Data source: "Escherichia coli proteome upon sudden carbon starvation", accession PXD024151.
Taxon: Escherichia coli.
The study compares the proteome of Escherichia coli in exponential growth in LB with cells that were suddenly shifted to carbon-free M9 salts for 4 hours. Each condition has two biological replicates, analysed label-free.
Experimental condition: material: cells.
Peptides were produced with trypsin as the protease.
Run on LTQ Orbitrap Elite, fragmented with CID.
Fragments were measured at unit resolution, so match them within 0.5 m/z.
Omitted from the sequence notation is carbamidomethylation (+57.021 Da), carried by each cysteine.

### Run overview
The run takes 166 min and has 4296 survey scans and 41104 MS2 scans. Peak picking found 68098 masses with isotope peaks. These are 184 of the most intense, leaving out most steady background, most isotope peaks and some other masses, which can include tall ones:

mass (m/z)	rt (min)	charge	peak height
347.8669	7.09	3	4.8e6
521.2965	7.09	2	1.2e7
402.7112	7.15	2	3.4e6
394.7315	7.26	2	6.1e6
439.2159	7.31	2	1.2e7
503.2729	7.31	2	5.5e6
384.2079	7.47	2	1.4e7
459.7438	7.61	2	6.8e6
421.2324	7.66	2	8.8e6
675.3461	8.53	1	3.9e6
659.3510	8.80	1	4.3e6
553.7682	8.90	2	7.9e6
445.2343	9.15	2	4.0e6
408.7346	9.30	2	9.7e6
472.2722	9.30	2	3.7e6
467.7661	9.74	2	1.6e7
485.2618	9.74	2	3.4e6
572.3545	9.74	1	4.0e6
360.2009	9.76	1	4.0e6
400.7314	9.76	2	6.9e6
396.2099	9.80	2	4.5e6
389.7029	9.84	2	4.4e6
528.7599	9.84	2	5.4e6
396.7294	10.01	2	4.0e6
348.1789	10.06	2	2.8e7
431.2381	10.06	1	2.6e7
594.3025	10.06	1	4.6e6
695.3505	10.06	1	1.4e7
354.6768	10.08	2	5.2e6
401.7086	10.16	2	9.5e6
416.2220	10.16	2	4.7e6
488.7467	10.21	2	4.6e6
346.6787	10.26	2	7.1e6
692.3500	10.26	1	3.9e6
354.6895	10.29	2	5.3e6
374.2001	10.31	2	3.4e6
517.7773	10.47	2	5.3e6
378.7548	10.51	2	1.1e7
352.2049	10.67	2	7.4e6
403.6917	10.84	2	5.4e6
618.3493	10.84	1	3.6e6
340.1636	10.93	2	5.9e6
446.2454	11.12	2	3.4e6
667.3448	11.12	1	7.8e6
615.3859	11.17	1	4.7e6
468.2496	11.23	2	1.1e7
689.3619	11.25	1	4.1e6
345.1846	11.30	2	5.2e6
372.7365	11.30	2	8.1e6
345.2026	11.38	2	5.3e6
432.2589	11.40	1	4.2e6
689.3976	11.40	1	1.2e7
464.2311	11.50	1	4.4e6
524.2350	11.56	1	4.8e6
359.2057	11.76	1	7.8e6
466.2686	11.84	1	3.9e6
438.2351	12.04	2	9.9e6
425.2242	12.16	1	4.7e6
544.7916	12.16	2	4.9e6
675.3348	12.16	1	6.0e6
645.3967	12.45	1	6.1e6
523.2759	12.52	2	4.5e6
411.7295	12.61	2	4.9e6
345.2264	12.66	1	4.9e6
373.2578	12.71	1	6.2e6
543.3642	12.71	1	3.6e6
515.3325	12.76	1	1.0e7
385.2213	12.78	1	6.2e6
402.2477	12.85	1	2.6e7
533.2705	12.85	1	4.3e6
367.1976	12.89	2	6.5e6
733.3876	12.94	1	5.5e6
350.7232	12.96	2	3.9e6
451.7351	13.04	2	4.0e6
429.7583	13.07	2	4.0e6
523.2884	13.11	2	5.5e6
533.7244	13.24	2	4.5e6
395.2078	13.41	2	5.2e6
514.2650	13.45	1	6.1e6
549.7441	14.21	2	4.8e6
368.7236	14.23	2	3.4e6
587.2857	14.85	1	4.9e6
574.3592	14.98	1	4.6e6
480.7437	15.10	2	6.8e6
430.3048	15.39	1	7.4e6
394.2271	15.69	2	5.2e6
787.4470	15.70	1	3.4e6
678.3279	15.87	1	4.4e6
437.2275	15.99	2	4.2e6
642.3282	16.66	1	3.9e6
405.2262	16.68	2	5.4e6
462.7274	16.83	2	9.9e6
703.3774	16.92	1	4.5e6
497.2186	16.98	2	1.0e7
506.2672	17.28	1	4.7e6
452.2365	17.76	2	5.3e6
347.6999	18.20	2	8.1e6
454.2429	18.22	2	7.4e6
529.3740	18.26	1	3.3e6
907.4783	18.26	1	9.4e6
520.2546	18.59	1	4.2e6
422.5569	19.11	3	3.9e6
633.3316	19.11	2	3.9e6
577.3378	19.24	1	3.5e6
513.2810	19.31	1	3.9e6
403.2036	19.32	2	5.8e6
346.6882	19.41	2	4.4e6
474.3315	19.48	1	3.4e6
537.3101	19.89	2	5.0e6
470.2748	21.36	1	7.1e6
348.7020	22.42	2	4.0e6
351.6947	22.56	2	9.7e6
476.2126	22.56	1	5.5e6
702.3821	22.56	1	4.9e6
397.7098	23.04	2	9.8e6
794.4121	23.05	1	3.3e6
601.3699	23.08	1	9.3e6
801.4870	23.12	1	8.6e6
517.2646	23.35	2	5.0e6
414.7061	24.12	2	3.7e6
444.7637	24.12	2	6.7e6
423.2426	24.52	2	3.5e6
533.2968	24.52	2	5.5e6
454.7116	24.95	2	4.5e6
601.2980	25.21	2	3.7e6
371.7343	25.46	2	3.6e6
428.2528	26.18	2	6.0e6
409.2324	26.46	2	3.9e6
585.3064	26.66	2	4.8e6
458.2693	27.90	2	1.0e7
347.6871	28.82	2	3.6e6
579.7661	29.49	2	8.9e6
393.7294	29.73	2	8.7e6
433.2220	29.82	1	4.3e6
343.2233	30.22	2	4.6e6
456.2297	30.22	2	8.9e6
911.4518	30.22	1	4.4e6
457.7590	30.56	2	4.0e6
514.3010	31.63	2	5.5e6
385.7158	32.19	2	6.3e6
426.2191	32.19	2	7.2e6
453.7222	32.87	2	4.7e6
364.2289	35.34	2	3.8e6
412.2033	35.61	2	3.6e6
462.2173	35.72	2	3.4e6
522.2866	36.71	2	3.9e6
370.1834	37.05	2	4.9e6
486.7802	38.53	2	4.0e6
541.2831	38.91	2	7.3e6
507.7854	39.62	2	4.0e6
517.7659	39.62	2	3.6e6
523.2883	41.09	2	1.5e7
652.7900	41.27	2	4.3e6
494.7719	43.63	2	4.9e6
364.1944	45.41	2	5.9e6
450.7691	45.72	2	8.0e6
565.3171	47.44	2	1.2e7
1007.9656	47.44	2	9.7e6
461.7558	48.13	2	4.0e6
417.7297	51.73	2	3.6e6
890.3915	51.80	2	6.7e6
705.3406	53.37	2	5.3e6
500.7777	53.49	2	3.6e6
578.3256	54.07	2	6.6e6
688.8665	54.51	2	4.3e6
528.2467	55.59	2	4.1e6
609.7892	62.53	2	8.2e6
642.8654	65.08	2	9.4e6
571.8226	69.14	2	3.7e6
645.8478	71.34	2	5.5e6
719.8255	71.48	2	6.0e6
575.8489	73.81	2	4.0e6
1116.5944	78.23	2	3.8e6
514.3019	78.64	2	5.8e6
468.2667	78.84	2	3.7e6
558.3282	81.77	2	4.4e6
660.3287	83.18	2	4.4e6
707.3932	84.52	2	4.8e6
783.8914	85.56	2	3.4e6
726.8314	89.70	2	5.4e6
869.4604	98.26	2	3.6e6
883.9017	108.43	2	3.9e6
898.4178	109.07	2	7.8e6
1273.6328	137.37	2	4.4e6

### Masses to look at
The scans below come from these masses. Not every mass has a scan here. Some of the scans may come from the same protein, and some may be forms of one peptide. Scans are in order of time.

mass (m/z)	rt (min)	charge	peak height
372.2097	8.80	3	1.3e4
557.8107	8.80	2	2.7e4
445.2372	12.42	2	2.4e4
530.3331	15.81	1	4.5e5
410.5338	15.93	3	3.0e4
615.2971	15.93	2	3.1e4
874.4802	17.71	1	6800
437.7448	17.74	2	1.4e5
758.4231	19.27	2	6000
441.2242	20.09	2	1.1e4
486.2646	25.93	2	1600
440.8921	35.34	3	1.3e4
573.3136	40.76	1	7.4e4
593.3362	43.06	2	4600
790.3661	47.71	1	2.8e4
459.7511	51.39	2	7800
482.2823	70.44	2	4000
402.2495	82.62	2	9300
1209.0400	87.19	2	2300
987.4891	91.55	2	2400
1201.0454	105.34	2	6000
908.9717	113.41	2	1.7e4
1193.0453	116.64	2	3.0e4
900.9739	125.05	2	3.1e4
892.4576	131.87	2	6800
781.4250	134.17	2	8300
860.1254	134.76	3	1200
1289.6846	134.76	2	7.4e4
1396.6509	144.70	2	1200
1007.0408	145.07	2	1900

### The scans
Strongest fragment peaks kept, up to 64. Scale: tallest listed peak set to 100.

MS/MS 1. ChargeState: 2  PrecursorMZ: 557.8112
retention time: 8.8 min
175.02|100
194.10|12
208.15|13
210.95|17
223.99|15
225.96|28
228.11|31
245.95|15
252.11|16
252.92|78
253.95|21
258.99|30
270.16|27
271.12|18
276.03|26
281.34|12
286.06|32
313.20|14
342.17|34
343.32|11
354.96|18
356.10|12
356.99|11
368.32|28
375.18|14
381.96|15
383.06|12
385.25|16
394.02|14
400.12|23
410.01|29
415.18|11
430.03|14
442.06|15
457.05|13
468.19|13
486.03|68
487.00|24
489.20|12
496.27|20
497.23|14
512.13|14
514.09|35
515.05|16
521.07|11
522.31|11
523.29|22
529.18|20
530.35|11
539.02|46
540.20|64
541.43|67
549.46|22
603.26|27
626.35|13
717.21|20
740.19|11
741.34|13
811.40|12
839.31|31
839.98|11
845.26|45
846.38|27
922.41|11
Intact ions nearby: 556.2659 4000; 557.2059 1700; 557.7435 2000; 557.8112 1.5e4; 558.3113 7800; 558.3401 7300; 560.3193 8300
Proposed peptide: IRQNGGNVTR
Assignment confidence: confident, 99%
Fragment ions: 175.02 -> y1+, 845.26 -> y8+, 839.31 -> b8+, 258.99 -> y2-NH3+, 270.16 -> b2+, 603.26 -> y6+, 846.38 -> y8+ isotope, 276.03 -> y2+, 717.21 -> y7+, 529.18 -> y5-NH3+, 252.11 -> b2-H2O+, 375.18 -> y3+, 512.13 -> b4+, 626.35 -> b6+, 489.20 -> y4+, 740.19 -> b7+, 922.41 -> b9-H2O+

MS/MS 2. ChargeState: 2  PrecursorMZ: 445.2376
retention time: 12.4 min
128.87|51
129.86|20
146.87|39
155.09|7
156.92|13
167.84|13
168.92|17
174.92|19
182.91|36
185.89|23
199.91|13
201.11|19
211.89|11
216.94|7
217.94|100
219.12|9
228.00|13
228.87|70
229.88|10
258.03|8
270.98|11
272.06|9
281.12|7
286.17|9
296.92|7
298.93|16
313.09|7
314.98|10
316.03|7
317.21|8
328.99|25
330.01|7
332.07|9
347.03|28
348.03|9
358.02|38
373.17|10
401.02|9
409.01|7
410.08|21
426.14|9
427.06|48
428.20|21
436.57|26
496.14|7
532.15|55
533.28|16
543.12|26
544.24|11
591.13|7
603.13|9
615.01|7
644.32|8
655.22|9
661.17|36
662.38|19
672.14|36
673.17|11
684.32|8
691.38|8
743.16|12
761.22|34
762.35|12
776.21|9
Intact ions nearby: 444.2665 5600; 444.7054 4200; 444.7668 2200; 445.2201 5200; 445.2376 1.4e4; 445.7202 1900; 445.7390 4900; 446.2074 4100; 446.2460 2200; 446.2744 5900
Proposed peptide: KGIEDEAK
Assignment confidence: confident, 99%
Fragment ions: 217.94 -> y2+, 128.87 -> y1-H2O+, 146.87 -> y1+, 672.14 -> b6+, 761.22 -> y7+, 347.03 -> y3+, 543.12 -> b5+, 328.99 -> y3-H2O+, 185.89 -> b2+, 410.08 -> b4-H2O+, 168.92 -> b2-NH3+, 298.93 -> b3+, 199.91 -> y2-H2O+, 167.84 -> b2-H2O+, 762.35 -> y7+ isotope, 743.16 -> b7+, 270.98 -> a3+, 544.24 -> b5+ isotope, 673.17 -> b6+ isotope, 655.22 -> b6-NH3+, 281.12 -> b3-H2O+, 591.13 -> y5+

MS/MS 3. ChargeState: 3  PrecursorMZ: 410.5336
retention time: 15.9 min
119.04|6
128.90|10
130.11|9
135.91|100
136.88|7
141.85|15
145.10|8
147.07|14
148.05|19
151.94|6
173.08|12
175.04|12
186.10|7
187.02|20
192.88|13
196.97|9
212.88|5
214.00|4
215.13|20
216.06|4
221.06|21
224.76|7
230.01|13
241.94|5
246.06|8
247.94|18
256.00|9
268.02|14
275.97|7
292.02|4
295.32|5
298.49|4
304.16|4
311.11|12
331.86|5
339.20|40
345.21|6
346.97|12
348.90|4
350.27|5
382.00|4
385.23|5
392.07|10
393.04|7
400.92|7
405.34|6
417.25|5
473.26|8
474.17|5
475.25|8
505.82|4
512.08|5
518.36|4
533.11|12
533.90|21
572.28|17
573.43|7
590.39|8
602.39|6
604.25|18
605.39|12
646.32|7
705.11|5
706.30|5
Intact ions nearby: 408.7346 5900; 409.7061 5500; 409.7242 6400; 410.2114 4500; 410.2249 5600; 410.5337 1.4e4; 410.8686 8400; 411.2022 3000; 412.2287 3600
Proposed peptide: YGYQKDQAEK
Assignment confidence: confident, 99%
Fragment ions: 135.91 -> imm(Y), 221.06 -> b2+, 147.07 -> y1+, 346.97 -> y3+, 590.39 -> y5+, 475.25 -> y4+, 512.08 -> b4+

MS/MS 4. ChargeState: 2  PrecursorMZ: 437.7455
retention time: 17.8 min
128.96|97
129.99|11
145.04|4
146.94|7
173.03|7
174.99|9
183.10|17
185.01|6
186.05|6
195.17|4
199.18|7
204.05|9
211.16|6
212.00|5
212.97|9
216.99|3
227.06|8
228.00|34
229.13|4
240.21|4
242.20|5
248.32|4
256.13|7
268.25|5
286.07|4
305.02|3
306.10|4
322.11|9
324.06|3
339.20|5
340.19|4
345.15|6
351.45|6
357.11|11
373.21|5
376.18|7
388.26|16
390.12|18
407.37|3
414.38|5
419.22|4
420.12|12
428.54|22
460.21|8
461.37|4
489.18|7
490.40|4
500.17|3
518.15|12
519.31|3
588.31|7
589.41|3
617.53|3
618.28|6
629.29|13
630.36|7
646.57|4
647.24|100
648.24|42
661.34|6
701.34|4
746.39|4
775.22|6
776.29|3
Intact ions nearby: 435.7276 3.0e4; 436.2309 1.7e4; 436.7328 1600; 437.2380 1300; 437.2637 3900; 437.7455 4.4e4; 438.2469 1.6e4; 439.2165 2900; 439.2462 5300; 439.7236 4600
Proposed peptide: VKEQWGK
Assignment confidence: confident, 99%
Fragment ions: 647.24 -> y5+, 128.96 -> y1-H2O+, 648.24 -> y5+ isotope, 228.00 -> b2+, 428.54 -> prec-H2O++, 390.12 -> y3+, 388.26 -> y6++, 629.29 -> y5-H2O+, 518.15 -> y4+, 357.11 -> b3+, 204.05 -> y2+, 146.94 -> y1+, 630.36 -> y5-H2O+ isotope, 186.05 -> y2-H2O+, 775.22 -> y6+, 339.20 -> b3-H2O+, 500.17 -> y4-H2O+, 776.29 -> y6+ isotope, 519.31 -> y4+ isotope

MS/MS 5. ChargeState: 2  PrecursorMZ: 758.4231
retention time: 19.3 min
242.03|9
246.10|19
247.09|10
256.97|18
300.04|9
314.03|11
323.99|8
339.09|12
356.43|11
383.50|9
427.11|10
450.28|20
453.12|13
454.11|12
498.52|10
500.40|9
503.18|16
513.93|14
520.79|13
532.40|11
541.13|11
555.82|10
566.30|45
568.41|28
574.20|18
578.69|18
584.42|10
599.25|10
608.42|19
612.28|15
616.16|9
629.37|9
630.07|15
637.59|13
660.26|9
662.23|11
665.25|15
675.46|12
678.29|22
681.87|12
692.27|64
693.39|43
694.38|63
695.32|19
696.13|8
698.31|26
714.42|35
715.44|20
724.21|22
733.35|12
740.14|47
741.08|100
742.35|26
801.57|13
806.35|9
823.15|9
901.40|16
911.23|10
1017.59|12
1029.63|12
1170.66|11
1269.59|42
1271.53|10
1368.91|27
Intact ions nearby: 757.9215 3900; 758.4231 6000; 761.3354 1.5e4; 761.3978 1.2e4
Proposed peptide: IQQQQRETSAVVK at M+1
Assignment confidence: confident, 99%
Fragment ions: 692.27 -> y12-H2O++, 1269.59 -> b11+, 246.10 -> y2+, 503.18 -> y5+, 733.35 -> y7+, 1017.59 -> y9+, 1170.66 -> b10+, 911.23 -> b7+, 242.03 -> b2+

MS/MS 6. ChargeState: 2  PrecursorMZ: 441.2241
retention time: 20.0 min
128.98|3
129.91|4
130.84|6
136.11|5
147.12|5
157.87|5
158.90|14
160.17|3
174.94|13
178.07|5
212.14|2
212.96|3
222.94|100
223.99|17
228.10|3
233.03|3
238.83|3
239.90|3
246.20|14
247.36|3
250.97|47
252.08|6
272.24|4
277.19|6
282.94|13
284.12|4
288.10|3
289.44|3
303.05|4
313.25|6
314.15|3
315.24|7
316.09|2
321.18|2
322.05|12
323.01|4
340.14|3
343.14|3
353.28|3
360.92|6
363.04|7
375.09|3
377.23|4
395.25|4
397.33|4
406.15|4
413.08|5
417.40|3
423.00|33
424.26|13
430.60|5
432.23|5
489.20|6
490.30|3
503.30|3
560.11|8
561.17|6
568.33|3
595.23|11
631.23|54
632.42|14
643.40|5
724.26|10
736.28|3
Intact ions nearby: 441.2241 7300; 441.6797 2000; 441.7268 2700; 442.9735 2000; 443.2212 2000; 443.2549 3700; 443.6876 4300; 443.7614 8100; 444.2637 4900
Proposed peptide: SYAAQDVK
Assignment confidence: confident, 99%
Fragment ions: 222.94 -> a2+, 631.23 -> y6+, 250.97 -> b2+, 632.42 -> y6+ isotope, 246.20 -> y2+, 322.05 -> b3+, 560.11 -> y5+, 489.20 -> y4+, 147.12 -> y1+, 228.10 -> y2-H2O+, 343.14 -> y3-H2O+, 375.09 -> b4-H2O+, 128.98 -> y1-H2O+, 233.03 -> b2-H2O+

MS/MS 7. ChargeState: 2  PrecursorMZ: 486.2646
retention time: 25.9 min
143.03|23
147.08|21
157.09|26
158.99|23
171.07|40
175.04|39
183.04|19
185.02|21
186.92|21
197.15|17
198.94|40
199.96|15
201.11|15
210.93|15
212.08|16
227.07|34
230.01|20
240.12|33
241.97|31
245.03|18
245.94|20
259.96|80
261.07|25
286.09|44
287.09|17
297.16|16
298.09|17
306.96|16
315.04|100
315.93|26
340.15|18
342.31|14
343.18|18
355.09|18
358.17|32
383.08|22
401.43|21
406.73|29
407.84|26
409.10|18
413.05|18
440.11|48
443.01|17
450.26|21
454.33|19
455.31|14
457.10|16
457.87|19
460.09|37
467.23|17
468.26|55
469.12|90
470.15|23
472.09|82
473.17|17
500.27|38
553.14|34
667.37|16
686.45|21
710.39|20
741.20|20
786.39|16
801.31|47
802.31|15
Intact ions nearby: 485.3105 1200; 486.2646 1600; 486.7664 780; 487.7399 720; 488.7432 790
Proposed peptide: AVDTLPNNK
Assignment confidence: confident, 98%
Fragment ions: 472.09 -> y4+, 801.31 -> y7+, 286.09 -> b3+, 171.07 -> b2+, 500.27 -> b5+, 261.07 -> y2+, 143.03 -> a2+, 147.08 -> y1+, 686.45 -> y6+, 473.17 -> y4+ isotope, 802.31 -> y7+ isotope

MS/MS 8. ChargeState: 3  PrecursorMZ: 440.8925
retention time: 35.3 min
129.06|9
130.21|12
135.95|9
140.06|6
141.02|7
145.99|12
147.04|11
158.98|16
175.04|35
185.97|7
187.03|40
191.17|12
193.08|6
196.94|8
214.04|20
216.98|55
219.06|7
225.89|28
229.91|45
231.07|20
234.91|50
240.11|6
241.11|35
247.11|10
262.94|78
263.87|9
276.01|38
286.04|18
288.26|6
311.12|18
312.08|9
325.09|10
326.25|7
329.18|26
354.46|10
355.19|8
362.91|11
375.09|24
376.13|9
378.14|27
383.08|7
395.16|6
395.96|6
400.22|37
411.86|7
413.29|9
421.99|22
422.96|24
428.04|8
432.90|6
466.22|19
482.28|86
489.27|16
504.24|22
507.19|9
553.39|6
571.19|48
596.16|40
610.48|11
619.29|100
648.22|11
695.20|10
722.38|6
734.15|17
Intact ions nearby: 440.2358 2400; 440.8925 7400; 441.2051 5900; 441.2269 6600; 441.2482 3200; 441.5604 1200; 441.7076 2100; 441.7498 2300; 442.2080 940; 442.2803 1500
Proposed peptide: unidentified

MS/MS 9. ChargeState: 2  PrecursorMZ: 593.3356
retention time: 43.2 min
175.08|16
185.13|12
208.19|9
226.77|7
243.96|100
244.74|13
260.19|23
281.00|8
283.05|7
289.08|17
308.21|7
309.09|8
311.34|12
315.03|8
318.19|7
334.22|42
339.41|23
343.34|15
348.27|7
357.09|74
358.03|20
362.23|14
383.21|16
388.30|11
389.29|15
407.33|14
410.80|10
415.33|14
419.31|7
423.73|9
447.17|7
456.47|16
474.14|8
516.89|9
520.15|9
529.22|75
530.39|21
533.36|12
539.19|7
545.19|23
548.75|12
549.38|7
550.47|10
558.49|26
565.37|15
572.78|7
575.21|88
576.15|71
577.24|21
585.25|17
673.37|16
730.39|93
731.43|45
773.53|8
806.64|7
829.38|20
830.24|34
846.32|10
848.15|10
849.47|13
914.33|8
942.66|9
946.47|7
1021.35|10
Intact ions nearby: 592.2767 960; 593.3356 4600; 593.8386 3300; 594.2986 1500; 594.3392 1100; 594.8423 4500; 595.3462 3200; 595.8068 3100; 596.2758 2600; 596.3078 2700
Proposed peptide: DQLVGKIQER
Assignment confidence: confident, 99%
Fragment ions: 243.96 -> b2+, 730.39 -> y6+, 357.09 -> b3+, 731.43 -> y6+ isotope, 545.19 -> y4+, 358.03 -> b3+ isotope, 829.38 -> y7+, 673.37 -> y5+, 175.08 -> y1+, 415.33 -> y7++, 942.66 -> y8+

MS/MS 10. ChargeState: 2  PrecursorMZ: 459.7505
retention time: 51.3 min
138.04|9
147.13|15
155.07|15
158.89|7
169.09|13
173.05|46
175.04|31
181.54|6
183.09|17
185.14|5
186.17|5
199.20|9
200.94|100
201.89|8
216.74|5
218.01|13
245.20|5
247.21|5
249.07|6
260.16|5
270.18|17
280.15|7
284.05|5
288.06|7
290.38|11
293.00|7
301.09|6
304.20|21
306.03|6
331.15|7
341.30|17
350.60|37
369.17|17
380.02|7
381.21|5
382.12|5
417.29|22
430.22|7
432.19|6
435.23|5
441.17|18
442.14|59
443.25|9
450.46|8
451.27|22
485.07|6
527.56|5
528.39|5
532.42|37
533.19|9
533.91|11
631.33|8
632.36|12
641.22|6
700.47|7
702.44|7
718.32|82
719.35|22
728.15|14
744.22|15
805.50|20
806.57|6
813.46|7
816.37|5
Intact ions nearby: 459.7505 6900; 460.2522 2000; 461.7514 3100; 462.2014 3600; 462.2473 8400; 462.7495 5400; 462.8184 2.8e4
Proposed peptide: LSSVDLER
Assignment confidence: confident, 99%
Fragment ions: 200.94 -> b2+, 718.32 -> y6+, 173.05 -> a2+, 532.42 -> y4+, 175.04 -> y1+, 719.35 -> y6+ isotope, 417.29 -> y3+, 304.20 -> y2+, 805.50 -> y7+, 369.17 -> b4-H2O+, 183.09 -> b2-H2O+, 270.18 -> b3-H2O+, 744.22 -> b7+, 631.33 -> y5+, 288.06 -> b3+, 700.47 -> y6-H2O+, 806.57 -> y7+ isotope, 260.16 -> a3+

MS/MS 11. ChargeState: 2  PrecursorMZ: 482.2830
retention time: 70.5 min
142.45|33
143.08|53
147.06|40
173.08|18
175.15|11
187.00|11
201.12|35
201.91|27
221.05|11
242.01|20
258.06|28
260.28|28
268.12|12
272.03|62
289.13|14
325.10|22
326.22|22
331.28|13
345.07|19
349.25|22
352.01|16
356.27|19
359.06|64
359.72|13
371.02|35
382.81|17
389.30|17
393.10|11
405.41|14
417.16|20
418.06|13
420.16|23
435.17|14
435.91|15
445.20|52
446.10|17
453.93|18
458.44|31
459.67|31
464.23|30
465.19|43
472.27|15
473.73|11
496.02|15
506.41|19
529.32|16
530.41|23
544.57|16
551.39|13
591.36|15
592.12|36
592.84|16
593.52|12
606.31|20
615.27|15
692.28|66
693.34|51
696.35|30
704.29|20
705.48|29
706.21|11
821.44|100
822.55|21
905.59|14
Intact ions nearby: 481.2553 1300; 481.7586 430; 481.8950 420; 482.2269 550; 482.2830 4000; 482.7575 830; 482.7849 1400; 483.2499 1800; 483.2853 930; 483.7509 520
Proposed peptide: AAEYAVVLK
Assignment confidence: confident, 99%
Fragment ions: 821.44 -> y7+, 692.28 -> y6+, 359.06 -> y3+, 272.03 -> b3+, 143.08 -> b2+, 147.06 -> y1+, 458.44 -> y4+, 260.28 -> y2+, 822.55 -> y7+ isotope, 417.16 -> b4-H2O+, 704.29 -> b7+, 529.32 -> y5+, 435.17 -> b4+

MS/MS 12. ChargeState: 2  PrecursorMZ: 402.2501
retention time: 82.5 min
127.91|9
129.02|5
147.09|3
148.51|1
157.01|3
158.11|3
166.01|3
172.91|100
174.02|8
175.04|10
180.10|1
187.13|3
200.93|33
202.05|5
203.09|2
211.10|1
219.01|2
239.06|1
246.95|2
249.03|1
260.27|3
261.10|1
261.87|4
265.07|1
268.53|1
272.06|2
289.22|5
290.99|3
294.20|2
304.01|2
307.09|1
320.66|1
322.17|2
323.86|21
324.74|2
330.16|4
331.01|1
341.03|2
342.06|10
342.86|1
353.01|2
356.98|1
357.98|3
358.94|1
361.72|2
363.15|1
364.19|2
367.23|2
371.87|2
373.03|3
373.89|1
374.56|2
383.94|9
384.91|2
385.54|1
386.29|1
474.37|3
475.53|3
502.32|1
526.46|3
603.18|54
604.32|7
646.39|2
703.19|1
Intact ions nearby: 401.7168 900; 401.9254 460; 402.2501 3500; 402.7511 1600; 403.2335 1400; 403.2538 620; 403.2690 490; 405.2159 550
Proposed peptide: SIETLLK
Assignment confidence: confident, 98%
Fragment ions: 172.91 -> a2+, 603.18 -> y5+, 200.93 -> b2+, 604.32 -> y5+ isotope, 330.16 -> b3+, 373.03 -> y3+, 260.27 -> y2+, 147.09 -> y1+, 474.37 -> y4+

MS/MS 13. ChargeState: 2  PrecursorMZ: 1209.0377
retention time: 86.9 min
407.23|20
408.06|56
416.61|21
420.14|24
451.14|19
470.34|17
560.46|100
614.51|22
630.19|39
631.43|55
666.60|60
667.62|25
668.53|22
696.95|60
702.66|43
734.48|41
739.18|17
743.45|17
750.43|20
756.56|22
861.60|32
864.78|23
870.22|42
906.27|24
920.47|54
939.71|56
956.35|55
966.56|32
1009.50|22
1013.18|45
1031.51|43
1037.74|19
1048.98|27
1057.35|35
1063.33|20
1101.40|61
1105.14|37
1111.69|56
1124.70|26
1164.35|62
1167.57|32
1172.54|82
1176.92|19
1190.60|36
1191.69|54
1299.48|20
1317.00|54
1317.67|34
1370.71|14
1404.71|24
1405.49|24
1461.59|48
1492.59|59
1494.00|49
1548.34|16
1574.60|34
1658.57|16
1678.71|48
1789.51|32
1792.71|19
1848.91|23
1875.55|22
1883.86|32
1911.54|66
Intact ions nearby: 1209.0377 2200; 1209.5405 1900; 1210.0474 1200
Proposed peptide: NGQAVGTNTIGSSEACMLGGM[+15.9949]AM[+15.9949]K
Assignment confidence: leaning, 75%
Lower-ranked matches: NGQAVGTNTIGSSEACM[+15.9949]LGGM[+15.9949]AMK, doubtful, 5%; NGQAVGTNTIGSSEACM[+15.9949]LGGMAM[+15.9949]K, doubtful, 5%
Fragment ions under the best match: 1101.40 -> y10+, 956.35 -> b10+, 1461.59 -> y14+, 1678.71 -> b17+, 702.66 -> y13++, 870.22 -> y8+, 1317.67 -> y12+, 1574.60 -> y15+, 1789.51 -> y17+, 1404.71 -> y13+, 1848.91 -> b19+, 1299.48 -> b14-NH3+ or y12-H2O+, 470.34 -> b5+, 739.18 -> y7+, 1658.57 -> y16-NH3+, 1370.71 -> b15-NH3+

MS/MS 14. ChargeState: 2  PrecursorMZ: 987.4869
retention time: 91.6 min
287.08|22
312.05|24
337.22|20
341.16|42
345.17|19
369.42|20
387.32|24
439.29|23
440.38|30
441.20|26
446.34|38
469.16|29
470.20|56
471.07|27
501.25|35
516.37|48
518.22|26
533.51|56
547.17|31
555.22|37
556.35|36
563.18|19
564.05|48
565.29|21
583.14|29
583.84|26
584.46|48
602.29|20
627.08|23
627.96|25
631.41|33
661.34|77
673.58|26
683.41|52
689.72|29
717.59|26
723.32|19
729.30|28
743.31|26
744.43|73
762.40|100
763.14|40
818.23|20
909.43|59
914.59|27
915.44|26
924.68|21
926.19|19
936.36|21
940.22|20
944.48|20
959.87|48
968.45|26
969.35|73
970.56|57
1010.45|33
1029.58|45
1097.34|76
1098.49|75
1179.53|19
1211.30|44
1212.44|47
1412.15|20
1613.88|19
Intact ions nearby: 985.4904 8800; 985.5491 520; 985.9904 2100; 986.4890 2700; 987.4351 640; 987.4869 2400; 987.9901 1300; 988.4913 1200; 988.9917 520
Proposed peptide: LYGNDSLNSTFTQSTVAR
Assignment confidence: confident, 99%
Fragment ions: 762.40 -> y7+, 661.34 -> y6+, 1097.34 -> y10+, 909.43 -> y8+, 533.51 -> y5+, 1212.44 -> b11+, 1211.30 -> y11+, 763.14 -> b7+, 446.34 -> y4+, 1010.45 -> y9+, 936.36 -> a9+, 345.17 -> y3+, 563.18 -> b5+

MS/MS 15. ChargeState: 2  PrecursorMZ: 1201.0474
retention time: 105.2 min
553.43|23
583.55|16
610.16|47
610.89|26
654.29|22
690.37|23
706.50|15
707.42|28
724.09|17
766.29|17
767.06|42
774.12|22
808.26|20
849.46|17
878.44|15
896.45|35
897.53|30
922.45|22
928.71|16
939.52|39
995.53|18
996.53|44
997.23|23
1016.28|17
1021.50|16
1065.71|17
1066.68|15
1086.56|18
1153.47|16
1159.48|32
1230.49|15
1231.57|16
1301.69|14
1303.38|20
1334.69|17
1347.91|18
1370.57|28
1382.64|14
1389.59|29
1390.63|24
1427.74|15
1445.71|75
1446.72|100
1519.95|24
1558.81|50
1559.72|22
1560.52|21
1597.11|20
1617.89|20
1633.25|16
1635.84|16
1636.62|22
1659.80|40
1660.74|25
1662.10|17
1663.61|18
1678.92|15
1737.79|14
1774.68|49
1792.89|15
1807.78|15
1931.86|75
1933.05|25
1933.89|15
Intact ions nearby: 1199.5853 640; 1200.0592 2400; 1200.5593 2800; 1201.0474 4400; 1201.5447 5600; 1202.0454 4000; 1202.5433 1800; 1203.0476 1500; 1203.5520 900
Proposed peptide: NGQAVGTNTIGSSEACMLGGM[+15.9949]AMK
Assignment confidence: tentative, 45%
Lower-ranked matches: NGQAVGTNTIGSSEACMLGGMAM[+15.9949]K, tentative, 40%
Fragment ions under the best match: 1931.86 -> y19+, 1445.71 -> y14+, 1558.81 -> y15+, 610.16 -> y6+, 996.53 -> y9-H2O+ or b11-NH3+, 1659.80 -> y16+, 939.52 -> b10-NH3+, 1370.57 -> y13-H2O+ or b15-NH3+, 1933.05 -> y19+ isotope, 553.43 -> y5+, 1559.72 -> y15+ isotope, 995.53 -> b11-H2O+, 1016.28 -> y20++, 928.71 -> a10+, 1427.74 -> y14-H2O+, 1678.92 -> b17+, 706.50 -> y7-NH3+, 1301.69 -> y12+

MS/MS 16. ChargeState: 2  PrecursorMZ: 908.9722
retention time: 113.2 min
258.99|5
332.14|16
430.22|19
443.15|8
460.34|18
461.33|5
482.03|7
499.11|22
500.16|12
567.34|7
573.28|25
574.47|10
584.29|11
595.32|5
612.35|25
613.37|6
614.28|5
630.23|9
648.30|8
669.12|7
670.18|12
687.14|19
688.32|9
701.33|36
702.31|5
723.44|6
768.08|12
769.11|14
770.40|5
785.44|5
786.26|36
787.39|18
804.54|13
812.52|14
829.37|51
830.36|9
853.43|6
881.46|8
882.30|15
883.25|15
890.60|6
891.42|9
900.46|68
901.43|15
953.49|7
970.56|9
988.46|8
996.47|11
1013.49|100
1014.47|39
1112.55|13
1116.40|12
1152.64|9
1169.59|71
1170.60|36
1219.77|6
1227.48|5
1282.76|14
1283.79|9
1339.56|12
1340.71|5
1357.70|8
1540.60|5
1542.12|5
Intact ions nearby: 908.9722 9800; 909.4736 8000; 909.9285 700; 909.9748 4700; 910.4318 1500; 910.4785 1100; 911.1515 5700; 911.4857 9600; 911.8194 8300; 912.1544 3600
Proposed peptide: EM[+15.9949]NGSLGVLAQQLQNAK
Assignment confidence: confident, 99%
Fragment ions: 1013.49 -> y9+, 1169.59 -> y11+, 900.46 -> y8+, 829.37 -> y7+, 1014.47 -> y9+ isotope, 701.33 -> y6+, 1170.60 -> y11+ isotope, 786.26 -> b8-H2O+, 573.28 -> y5+, 687.14 -> b7-H2O+, 430.22 -> b4-H2O+, 787.39 -> b8-H2O+ isotope, 460.34 -> y4+, 332.14 -> y3+, 901.43 -> y8+ isotope, 1282.76 -> y12+, 1112.55 -> y10+, 1339.56 -> b13-H2O+, 1116.40 -> b11+, 996.47 -> y9-NH3+, 574.47 -> y5+ isotope, 630.23 -> b6-H2O+, 688.32 -> b7-H2O+ isotope, 1283.79 -> y12+ isotope, 830.36 -> y7+ isotope, 1152.64 -> y11-NH3+, 988.46 -> b10+, 443.15 -> y4-NH3+, 1357.70 -> b13+, 648.30 -> b6+, 461.33 -> y4+ isotope, 702.31 -> y6+ isotope, 1227.48 -> b12-NH3+, 258.99 -> b2-H2O+

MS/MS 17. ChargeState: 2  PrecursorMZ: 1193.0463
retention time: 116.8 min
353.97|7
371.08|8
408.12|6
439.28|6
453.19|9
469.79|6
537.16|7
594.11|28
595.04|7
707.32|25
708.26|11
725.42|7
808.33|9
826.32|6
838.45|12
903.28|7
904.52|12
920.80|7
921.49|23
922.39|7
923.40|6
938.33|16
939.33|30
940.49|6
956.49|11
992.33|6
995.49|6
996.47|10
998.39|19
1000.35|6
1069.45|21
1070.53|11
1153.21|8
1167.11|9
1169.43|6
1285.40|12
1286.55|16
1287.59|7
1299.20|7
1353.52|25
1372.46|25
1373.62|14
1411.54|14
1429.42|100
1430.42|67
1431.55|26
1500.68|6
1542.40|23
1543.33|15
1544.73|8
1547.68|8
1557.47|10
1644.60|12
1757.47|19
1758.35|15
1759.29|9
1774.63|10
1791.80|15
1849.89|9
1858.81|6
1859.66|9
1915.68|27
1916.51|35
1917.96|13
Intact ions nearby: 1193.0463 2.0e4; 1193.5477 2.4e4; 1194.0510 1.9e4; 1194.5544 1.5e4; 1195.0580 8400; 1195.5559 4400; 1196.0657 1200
Proposed peptide: NGQAVGTNTIGSSEACMLGGMAMK
Assignment confidence: confident, 99%
Fragment ions: 1429.42 -> y14+, 1430.42 -> y14+ isotope, 939.33 -> b10-NH3+, 594.11 -> y6+, 1915.68 -> y19+, 707.32 -> y7+, 1372.46 -> y13+, 1542.40 -> y15+, 1069.45 -> y10+, 998.39 -> y9+, 1757.47 -> y17+, 938.33 -> b10-H2O+, 1543.33 -> y15+ isotope, 1791.80 -> b18+, 1758.35 -> y17+ isotope, 1411.54 -> y14-H2O+, 1373.62 -> y13+ isotope, 1285.40 -> y12+, 838.45 -> y8+, 1070.53 -> y10+ isotope, 956.49 -> b10+, 708.26 -> y7+ isotope, 1774.63 -> b18-NH3+, 996.47 -> b11-NH3+, 453.19 -> b5-NH3+, 1547.68 -> b16+, 371.08 -> b4+, 537.16 -> y5+, 920.80 -> y18-H2O++, 353.97 -> b4-NH3+, 595.04 -> y6+ isotope, 725.42 -> b8-NH3+, 995.49 -> b11-H2O+, 826.32 -> b9-NH3+, 1858.81 -> y18+, 1169.43 -> b13-H2O+, 940.49 -> b10-NH3+ isotope

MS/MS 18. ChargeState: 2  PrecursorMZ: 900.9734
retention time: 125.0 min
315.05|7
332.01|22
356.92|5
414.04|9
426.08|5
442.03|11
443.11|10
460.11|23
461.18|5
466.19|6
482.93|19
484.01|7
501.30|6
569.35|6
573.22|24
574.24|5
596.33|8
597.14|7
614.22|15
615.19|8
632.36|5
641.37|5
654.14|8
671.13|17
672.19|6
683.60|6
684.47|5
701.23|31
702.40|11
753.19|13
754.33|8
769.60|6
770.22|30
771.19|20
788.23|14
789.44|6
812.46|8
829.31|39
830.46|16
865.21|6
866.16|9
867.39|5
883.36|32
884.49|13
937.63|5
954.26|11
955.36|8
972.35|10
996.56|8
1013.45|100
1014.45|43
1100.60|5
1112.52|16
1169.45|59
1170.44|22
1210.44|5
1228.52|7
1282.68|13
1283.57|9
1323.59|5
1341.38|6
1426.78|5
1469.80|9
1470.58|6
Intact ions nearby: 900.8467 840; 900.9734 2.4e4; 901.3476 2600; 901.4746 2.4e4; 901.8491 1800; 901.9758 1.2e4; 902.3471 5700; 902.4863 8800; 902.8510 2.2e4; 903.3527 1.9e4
Compared with scan 16, this peptide measures about 16.00 Da lighter. Shared peaks include scan 16's y4+, y5+, y6+, y7+, y9+, y10+, y11+ and y12+. Shifted by that mass: scan 16's b10+ to 972.35.
Proposed peptide: EMNGSLGVLAQQLQNAK
Assignment confidence: confident, 99%
Fragment ions: 1013.45 -> y9+, 1169.45 -> y11+, 1014.45 -> y9+ isotope, 829.31 -> y7+, 883.36 -> b9-H2O+ or y8-NH3+, 701.23 -> y6+, 770.22 -> b8-H2O+, 573.22 -> y5+, 460.11 -> y4+, 1170.44 -> y11+ isotope, 332.01 -> y3+, 671.13 -> b7-H2O+, 1112.52 -> y10+, 830.46 -> y7+ isotope, 614.22 -> b6-H2O+, 788.23 -> b8+, 1282.68 -> y12+, 954.26 -> b10-H2O+, 442.03 -> y4-H2O+, 702.40 -> y6+ isotope, 972.35 -> b10+, 414.04 -> b4-H2O+, 1283.57 -> y12+ isotope, 996.56 -> y9-NH3+, 1228.52 -> b12+, 315.05 -> y3-NH3+, 574.24 -> y5+ isotope, 461.18 -> y4+ isotope, 356.92 -> b3-H2O+, 1210.44 -> b12-H2O+, 1323.59 -> b13-H2O+, 1426.78 -> y14+

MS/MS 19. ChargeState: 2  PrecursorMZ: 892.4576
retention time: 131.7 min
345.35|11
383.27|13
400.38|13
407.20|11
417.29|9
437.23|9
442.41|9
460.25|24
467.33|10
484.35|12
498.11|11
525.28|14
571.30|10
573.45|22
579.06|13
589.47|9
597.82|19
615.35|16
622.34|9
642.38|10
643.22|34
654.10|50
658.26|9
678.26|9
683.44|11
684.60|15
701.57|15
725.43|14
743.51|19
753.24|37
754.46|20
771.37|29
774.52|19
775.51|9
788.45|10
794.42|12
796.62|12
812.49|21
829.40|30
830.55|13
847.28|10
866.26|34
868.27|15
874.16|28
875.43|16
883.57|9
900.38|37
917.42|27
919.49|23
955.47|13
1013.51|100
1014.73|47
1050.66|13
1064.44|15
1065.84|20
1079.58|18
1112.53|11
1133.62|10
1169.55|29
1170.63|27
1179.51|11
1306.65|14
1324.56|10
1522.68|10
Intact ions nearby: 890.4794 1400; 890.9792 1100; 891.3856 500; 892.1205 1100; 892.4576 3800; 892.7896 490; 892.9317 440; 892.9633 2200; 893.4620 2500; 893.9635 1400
Against scan 18, this peptide measures about 17.03 Da lighter. Shared peaks include that scan's y4+, y5+, y6+, y7+, y9+, y10+ and y11+. Shifted by that mass: that scan's b8+ to 771.37, b10+ to 955.47.
Proposed peptide: EMN[-17.0265]GSLGVLAQQLQNAK
Assignment confidence: leaning, 70%
Fragment ions: 1013.51 -> y9+, 654.10 -> b7-H2O+, 753.24 -> b8-H2O+, 900.38 -> y8+, 866.26 -> b9-H2O+, 829.40 -> y7+, 771.37 -> b8+, 1169.55 -> y11+, 1170.63 -> y11+ isotope, 460.25 -> y4+, 573.45 -> y5+, 812.49 -> y7-NH3+, 615.35 -> b6+, 701.57 -> y6+, 1306.65 -> b13-H2O+, 955.47 -> b10+, 830.55 -> y7+ isotope, 683.44 -> y6-H2O+, 1112.53 -> y10+, 1324.56 -> b13+, 883.57 -> prec-H2O++

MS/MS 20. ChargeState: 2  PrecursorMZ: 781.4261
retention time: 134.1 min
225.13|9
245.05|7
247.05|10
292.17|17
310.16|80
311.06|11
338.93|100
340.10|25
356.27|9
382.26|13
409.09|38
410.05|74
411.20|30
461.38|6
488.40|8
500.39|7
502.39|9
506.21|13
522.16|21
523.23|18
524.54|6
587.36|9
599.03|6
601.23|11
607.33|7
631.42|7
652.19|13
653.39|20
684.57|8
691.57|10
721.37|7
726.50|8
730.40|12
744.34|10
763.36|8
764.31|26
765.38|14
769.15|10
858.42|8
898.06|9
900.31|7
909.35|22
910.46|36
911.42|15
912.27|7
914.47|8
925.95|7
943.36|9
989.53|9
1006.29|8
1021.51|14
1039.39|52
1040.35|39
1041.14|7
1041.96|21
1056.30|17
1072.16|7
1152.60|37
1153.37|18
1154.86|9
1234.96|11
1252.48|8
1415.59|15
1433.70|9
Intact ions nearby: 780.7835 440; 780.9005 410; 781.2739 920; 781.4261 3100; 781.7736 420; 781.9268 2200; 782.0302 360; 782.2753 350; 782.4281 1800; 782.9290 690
Proposed peptide: [-17.0265]-QLNALEKEMIVYK
Assignment confidence: confident, 99%
Fragment ions: 338.93 -> b3+, 310.16 -> y2+, 410.05 -> b4+, 1039.39 -> y8+, 409.09 -> y3+, 1152.60 -> y9+, 910.46 -> y7+, 764.31 -> y6-H2O+, 909.35 -> b8+, 522.16 -> y4+, 1415.59 -> b12+, 911.42 -> y7+ isotope, 765.38 -> y6-H2O+ isotope, 506.21 -> b5-NH3+, 652.19 -> b6+, 1433.70 -> y12-NH3+, 225.13 -> b2+, 763.36 -> b7-NH3+, 1252.48 -> b11+

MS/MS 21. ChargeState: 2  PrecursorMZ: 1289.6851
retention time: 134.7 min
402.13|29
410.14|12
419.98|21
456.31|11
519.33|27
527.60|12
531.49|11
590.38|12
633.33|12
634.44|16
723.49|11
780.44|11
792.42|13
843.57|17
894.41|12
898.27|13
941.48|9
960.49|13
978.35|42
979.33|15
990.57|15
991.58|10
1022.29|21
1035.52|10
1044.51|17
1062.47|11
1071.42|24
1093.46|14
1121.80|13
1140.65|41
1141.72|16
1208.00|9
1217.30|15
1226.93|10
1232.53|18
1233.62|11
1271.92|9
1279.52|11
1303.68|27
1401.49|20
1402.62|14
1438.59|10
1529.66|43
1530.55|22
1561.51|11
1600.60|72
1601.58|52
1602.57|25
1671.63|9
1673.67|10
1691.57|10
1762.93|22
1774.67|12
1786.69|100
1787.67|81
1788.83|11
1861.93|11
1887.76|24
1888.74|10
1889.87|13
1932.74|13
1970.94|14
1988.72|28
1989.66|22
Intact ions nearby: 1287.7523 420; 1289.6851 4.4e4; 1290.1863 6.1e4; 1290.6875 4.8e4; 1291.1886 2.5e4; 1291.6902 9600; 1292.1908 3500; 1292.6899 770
Proposed peptide: LIAPLPAQHQAFNQAWTTAVTATQ
Assignment confidence: confident, 99%
Fragment ions: 1786.69 -> b16+, 1787.67 -> b16+ isotope, 1600.60 -> b15+, 1601.58 -> b15+ isotope, 1529.66 -> b14+, 978.35 -> y9+, 1140.65 -> b11+ or y21++, 1988.72 -> b18+, 1887.76 -> b17+, 1989.66 -> b18+ isotope, 1530.55 -> b14+ isotope, 419.98 -> y4+, 1401.49 -> b13+, 979.33 -> y9+ isotope, 1970.94 -> b18-H2O+, 1402.62 -> b13+ isotope, 1774.67 -> y16+, 1438.59 -> y13+, 1888.74 -> b17+ isotope, 941.48 -> b9+

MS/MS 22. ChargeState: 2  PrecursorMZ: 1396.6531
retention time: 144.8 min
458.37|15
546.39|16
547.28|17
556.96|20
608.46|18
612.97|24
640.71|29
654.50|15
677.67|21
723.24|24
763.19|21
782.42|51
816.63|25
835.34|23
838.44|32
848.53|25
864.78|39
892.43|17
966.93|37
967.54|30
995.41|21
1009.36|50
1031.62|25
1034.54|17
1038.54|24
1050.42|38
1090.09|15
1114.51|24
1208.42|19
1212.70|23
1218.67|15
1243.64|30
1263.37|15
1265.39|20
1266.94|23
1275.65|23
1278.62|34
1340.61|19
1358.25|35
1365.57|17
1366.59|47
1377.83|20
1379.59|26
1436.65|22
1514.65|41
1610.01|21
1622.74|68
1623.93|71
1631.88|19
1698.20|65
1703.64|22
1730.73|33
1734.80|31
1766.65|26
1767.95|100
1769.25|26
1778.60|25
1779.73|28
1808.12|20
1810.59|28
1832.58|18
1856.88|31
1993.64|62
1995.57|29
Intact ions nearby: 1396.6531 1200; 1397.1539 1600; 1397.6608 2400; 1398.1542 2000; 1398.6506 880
Proposed peptide: YMM[+15.9949]DQNNIGSGSTVAELMESASISLK
Assignment confidence: tentative, 50%
Lower-ranked matches: YM[+15.9949]MDQNNIGSGSTVAELMESASISLK, tentative, 40%
Fragment ions under the best match: 1623.93 -> y16+ isotope, 1622.74 -> y16+, 1993.64 -> y20+, 1009.36 -> b8-NH3+, 1514.65 -> b14+, 1278.62 -> y12+, 1810.59 -> b17-NH3+, 1766.65 -> y18+, 1377.83 -> y13+, 556.96 -> b4+, 547.28 -> y5+

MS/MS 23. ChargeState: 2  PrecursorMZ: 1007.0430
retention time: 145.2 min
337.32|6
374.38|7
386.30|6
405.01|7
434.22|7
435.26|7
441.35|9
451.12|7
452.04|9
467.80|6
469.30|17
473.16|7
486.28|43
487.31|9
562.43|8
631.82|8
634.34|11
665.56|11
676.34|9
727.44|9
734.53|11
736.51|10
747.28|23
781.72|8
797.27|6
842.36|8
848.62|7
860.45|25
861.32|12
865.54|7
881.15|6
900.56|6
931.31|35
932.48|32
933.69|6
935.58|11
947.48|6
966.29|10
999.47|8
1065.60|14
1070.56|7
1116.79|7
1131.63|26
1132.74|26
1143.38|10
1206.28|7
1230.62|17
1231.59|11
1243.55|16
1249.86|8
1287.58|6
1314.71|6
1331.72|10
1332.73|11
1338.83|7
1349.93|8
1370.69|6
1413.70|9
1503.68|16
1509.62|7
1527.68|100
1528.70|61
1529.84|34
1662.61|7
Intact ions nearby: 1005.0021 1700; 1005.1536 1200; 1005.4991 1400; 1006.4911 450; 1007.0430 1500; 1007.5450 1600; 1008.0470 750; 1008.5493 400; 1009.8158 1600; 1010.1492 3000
Proposed peptide: SNANVPVTVTVALADDLTGR
Assignment confidence: fairly confident, 90%
Fragment ions: 1527.68 -> y15+, 1528.70 -> y15+ isotope, 486.28 -> b5+, 931.31 -> y9+, 1131.63 -> y11+, 860.45 -> y8+, 747.28 -> y7+, 1230.62 -> y12+, 469.30 -> b5-NH3+, 1065.60 -> b11-NH3+, 861.32 -> y8+ isotope, 1231.59 -> y12+ isotope, 1331.72 -> y13+, 487.31 -> b5+ isotope, 676.34 -> y6+, 1413.70 -> y14-NH3+, 842.36 -> y8-H2O+, 865.54 -> b9-NH3+, 1314.71 -> y13-NH3+

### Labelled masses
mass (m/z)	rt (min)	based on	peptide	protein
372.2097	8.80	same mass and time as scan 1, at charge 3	IRQNGGNVTR	gloA
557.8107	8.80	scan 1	IRQNGGNVTR	gloA
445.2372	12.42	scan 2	KGIEDEAK	alsB
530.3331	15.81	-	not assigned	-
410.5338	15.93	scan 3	YGYQKDQAEK	yjbJ
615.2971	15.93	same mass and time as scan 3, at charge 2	YGYQKDQAEK	yjbJ
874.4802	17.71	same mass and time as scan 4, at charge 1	VKEQWGK	yjbJ
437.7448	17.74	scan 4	VKEQWGK	yjbJ
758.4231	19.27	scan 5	IQQQQRETSAVVK at M+1	tsr
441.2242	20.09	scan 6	SYAAQDVK	csrD
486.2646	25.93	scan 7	AVDTLPNNK	csrD
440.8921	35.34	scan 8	not assigned	-
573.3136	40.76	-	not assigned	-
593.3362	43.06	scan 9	DQLVGKIQER	yjbJ
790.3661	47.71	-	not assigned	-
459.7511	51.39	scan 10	LSSVDLER	yghJ
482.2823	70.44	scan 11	AAEYAVVLK	alsB
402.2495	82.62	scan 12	SIETLLK	ispE
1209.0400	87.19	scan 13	NGQAVGTNTIGSSEACMLGGM[+15.9949]AM[+15.9949]K (site uncertain)	gadB (or a close relative)
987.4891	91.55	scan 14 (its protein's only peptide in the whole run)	LYGNDSLNSTFTQSTVAR	yagH (rests on one peptide)
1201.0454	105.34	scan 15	NGQAVGTNTIGSSEACMLGGM[+15.9949]AMK (site uncertain)	gadB (or a close relative)
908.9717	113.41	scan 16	EM[+15.9949]NGSLGVLAQQLQNAK	yiaF
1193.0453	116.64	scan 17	NGQAVGTNTIGSSEACMLGGMAMK	gadB (or a close relative)
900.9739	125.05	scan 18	EMNGSLGVLAQQLQNAK	yiaF
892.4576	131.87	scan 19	EMN[-17.0265]GSLGVLAQQLQNAK (uncertain)	yiaF, if the peptide is right
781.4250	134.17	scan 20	[-17.0265]-QLNALEKEMIVYK	dsbC
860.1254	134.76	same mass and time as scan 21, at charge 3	LIAPLPAQHQAFNQAWTTAVTATQ	yiaF
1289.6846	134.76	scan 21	LIAPLPAQHQAFNQAWTTAVTATQ	yiaF
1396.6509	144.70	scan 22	YMM[+15.9949]DQNNIGSGSTVAELMESASISLK (site uncertain)	tsr
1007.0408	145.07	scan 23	SNANVPVTVTVALADDLTGR	yghJ

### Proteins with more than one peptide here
- Scans 2 and 11: 2 peptides of D-allose-binding periplasmic protein (alsB, P39265). These scans cover residues 24-32 and 44-51 of its 311 residues.
- Scans 3, 4 and 9: 3 peptides of UPF0337 protein YjbJ (yjbJ, P68207). These scans cover residues 17-23 and 37-56 of its 69 residues.
- Scans 5 and 22: 2 peptides of Methyl-accepting chemotaxis protein I (tsr, P02942). These scans cover residues 74-99 and 517-529 of its 551 residues.
- Scans 6 and 7: 2 peptides of RNase E specificity factor CsrD (csrD, P13518). These scans cover residues 222-229 and 331-339 of its 646 residues.
- Scans 10 and 23: 2 peptides of Putative lipoprotein AcfD homolog (yghJ, P0CK95). These scans cover residues 940-947 and 1100-1119 of its 1520 residues.
- Scans 16, 18 and 21: 2 peptides of Uncharacterized protein YiaF (yiaF, P0ADK2). These scans cover residues 113-129 and 213-236 of its 236 residues. Scan 19 may belong here too.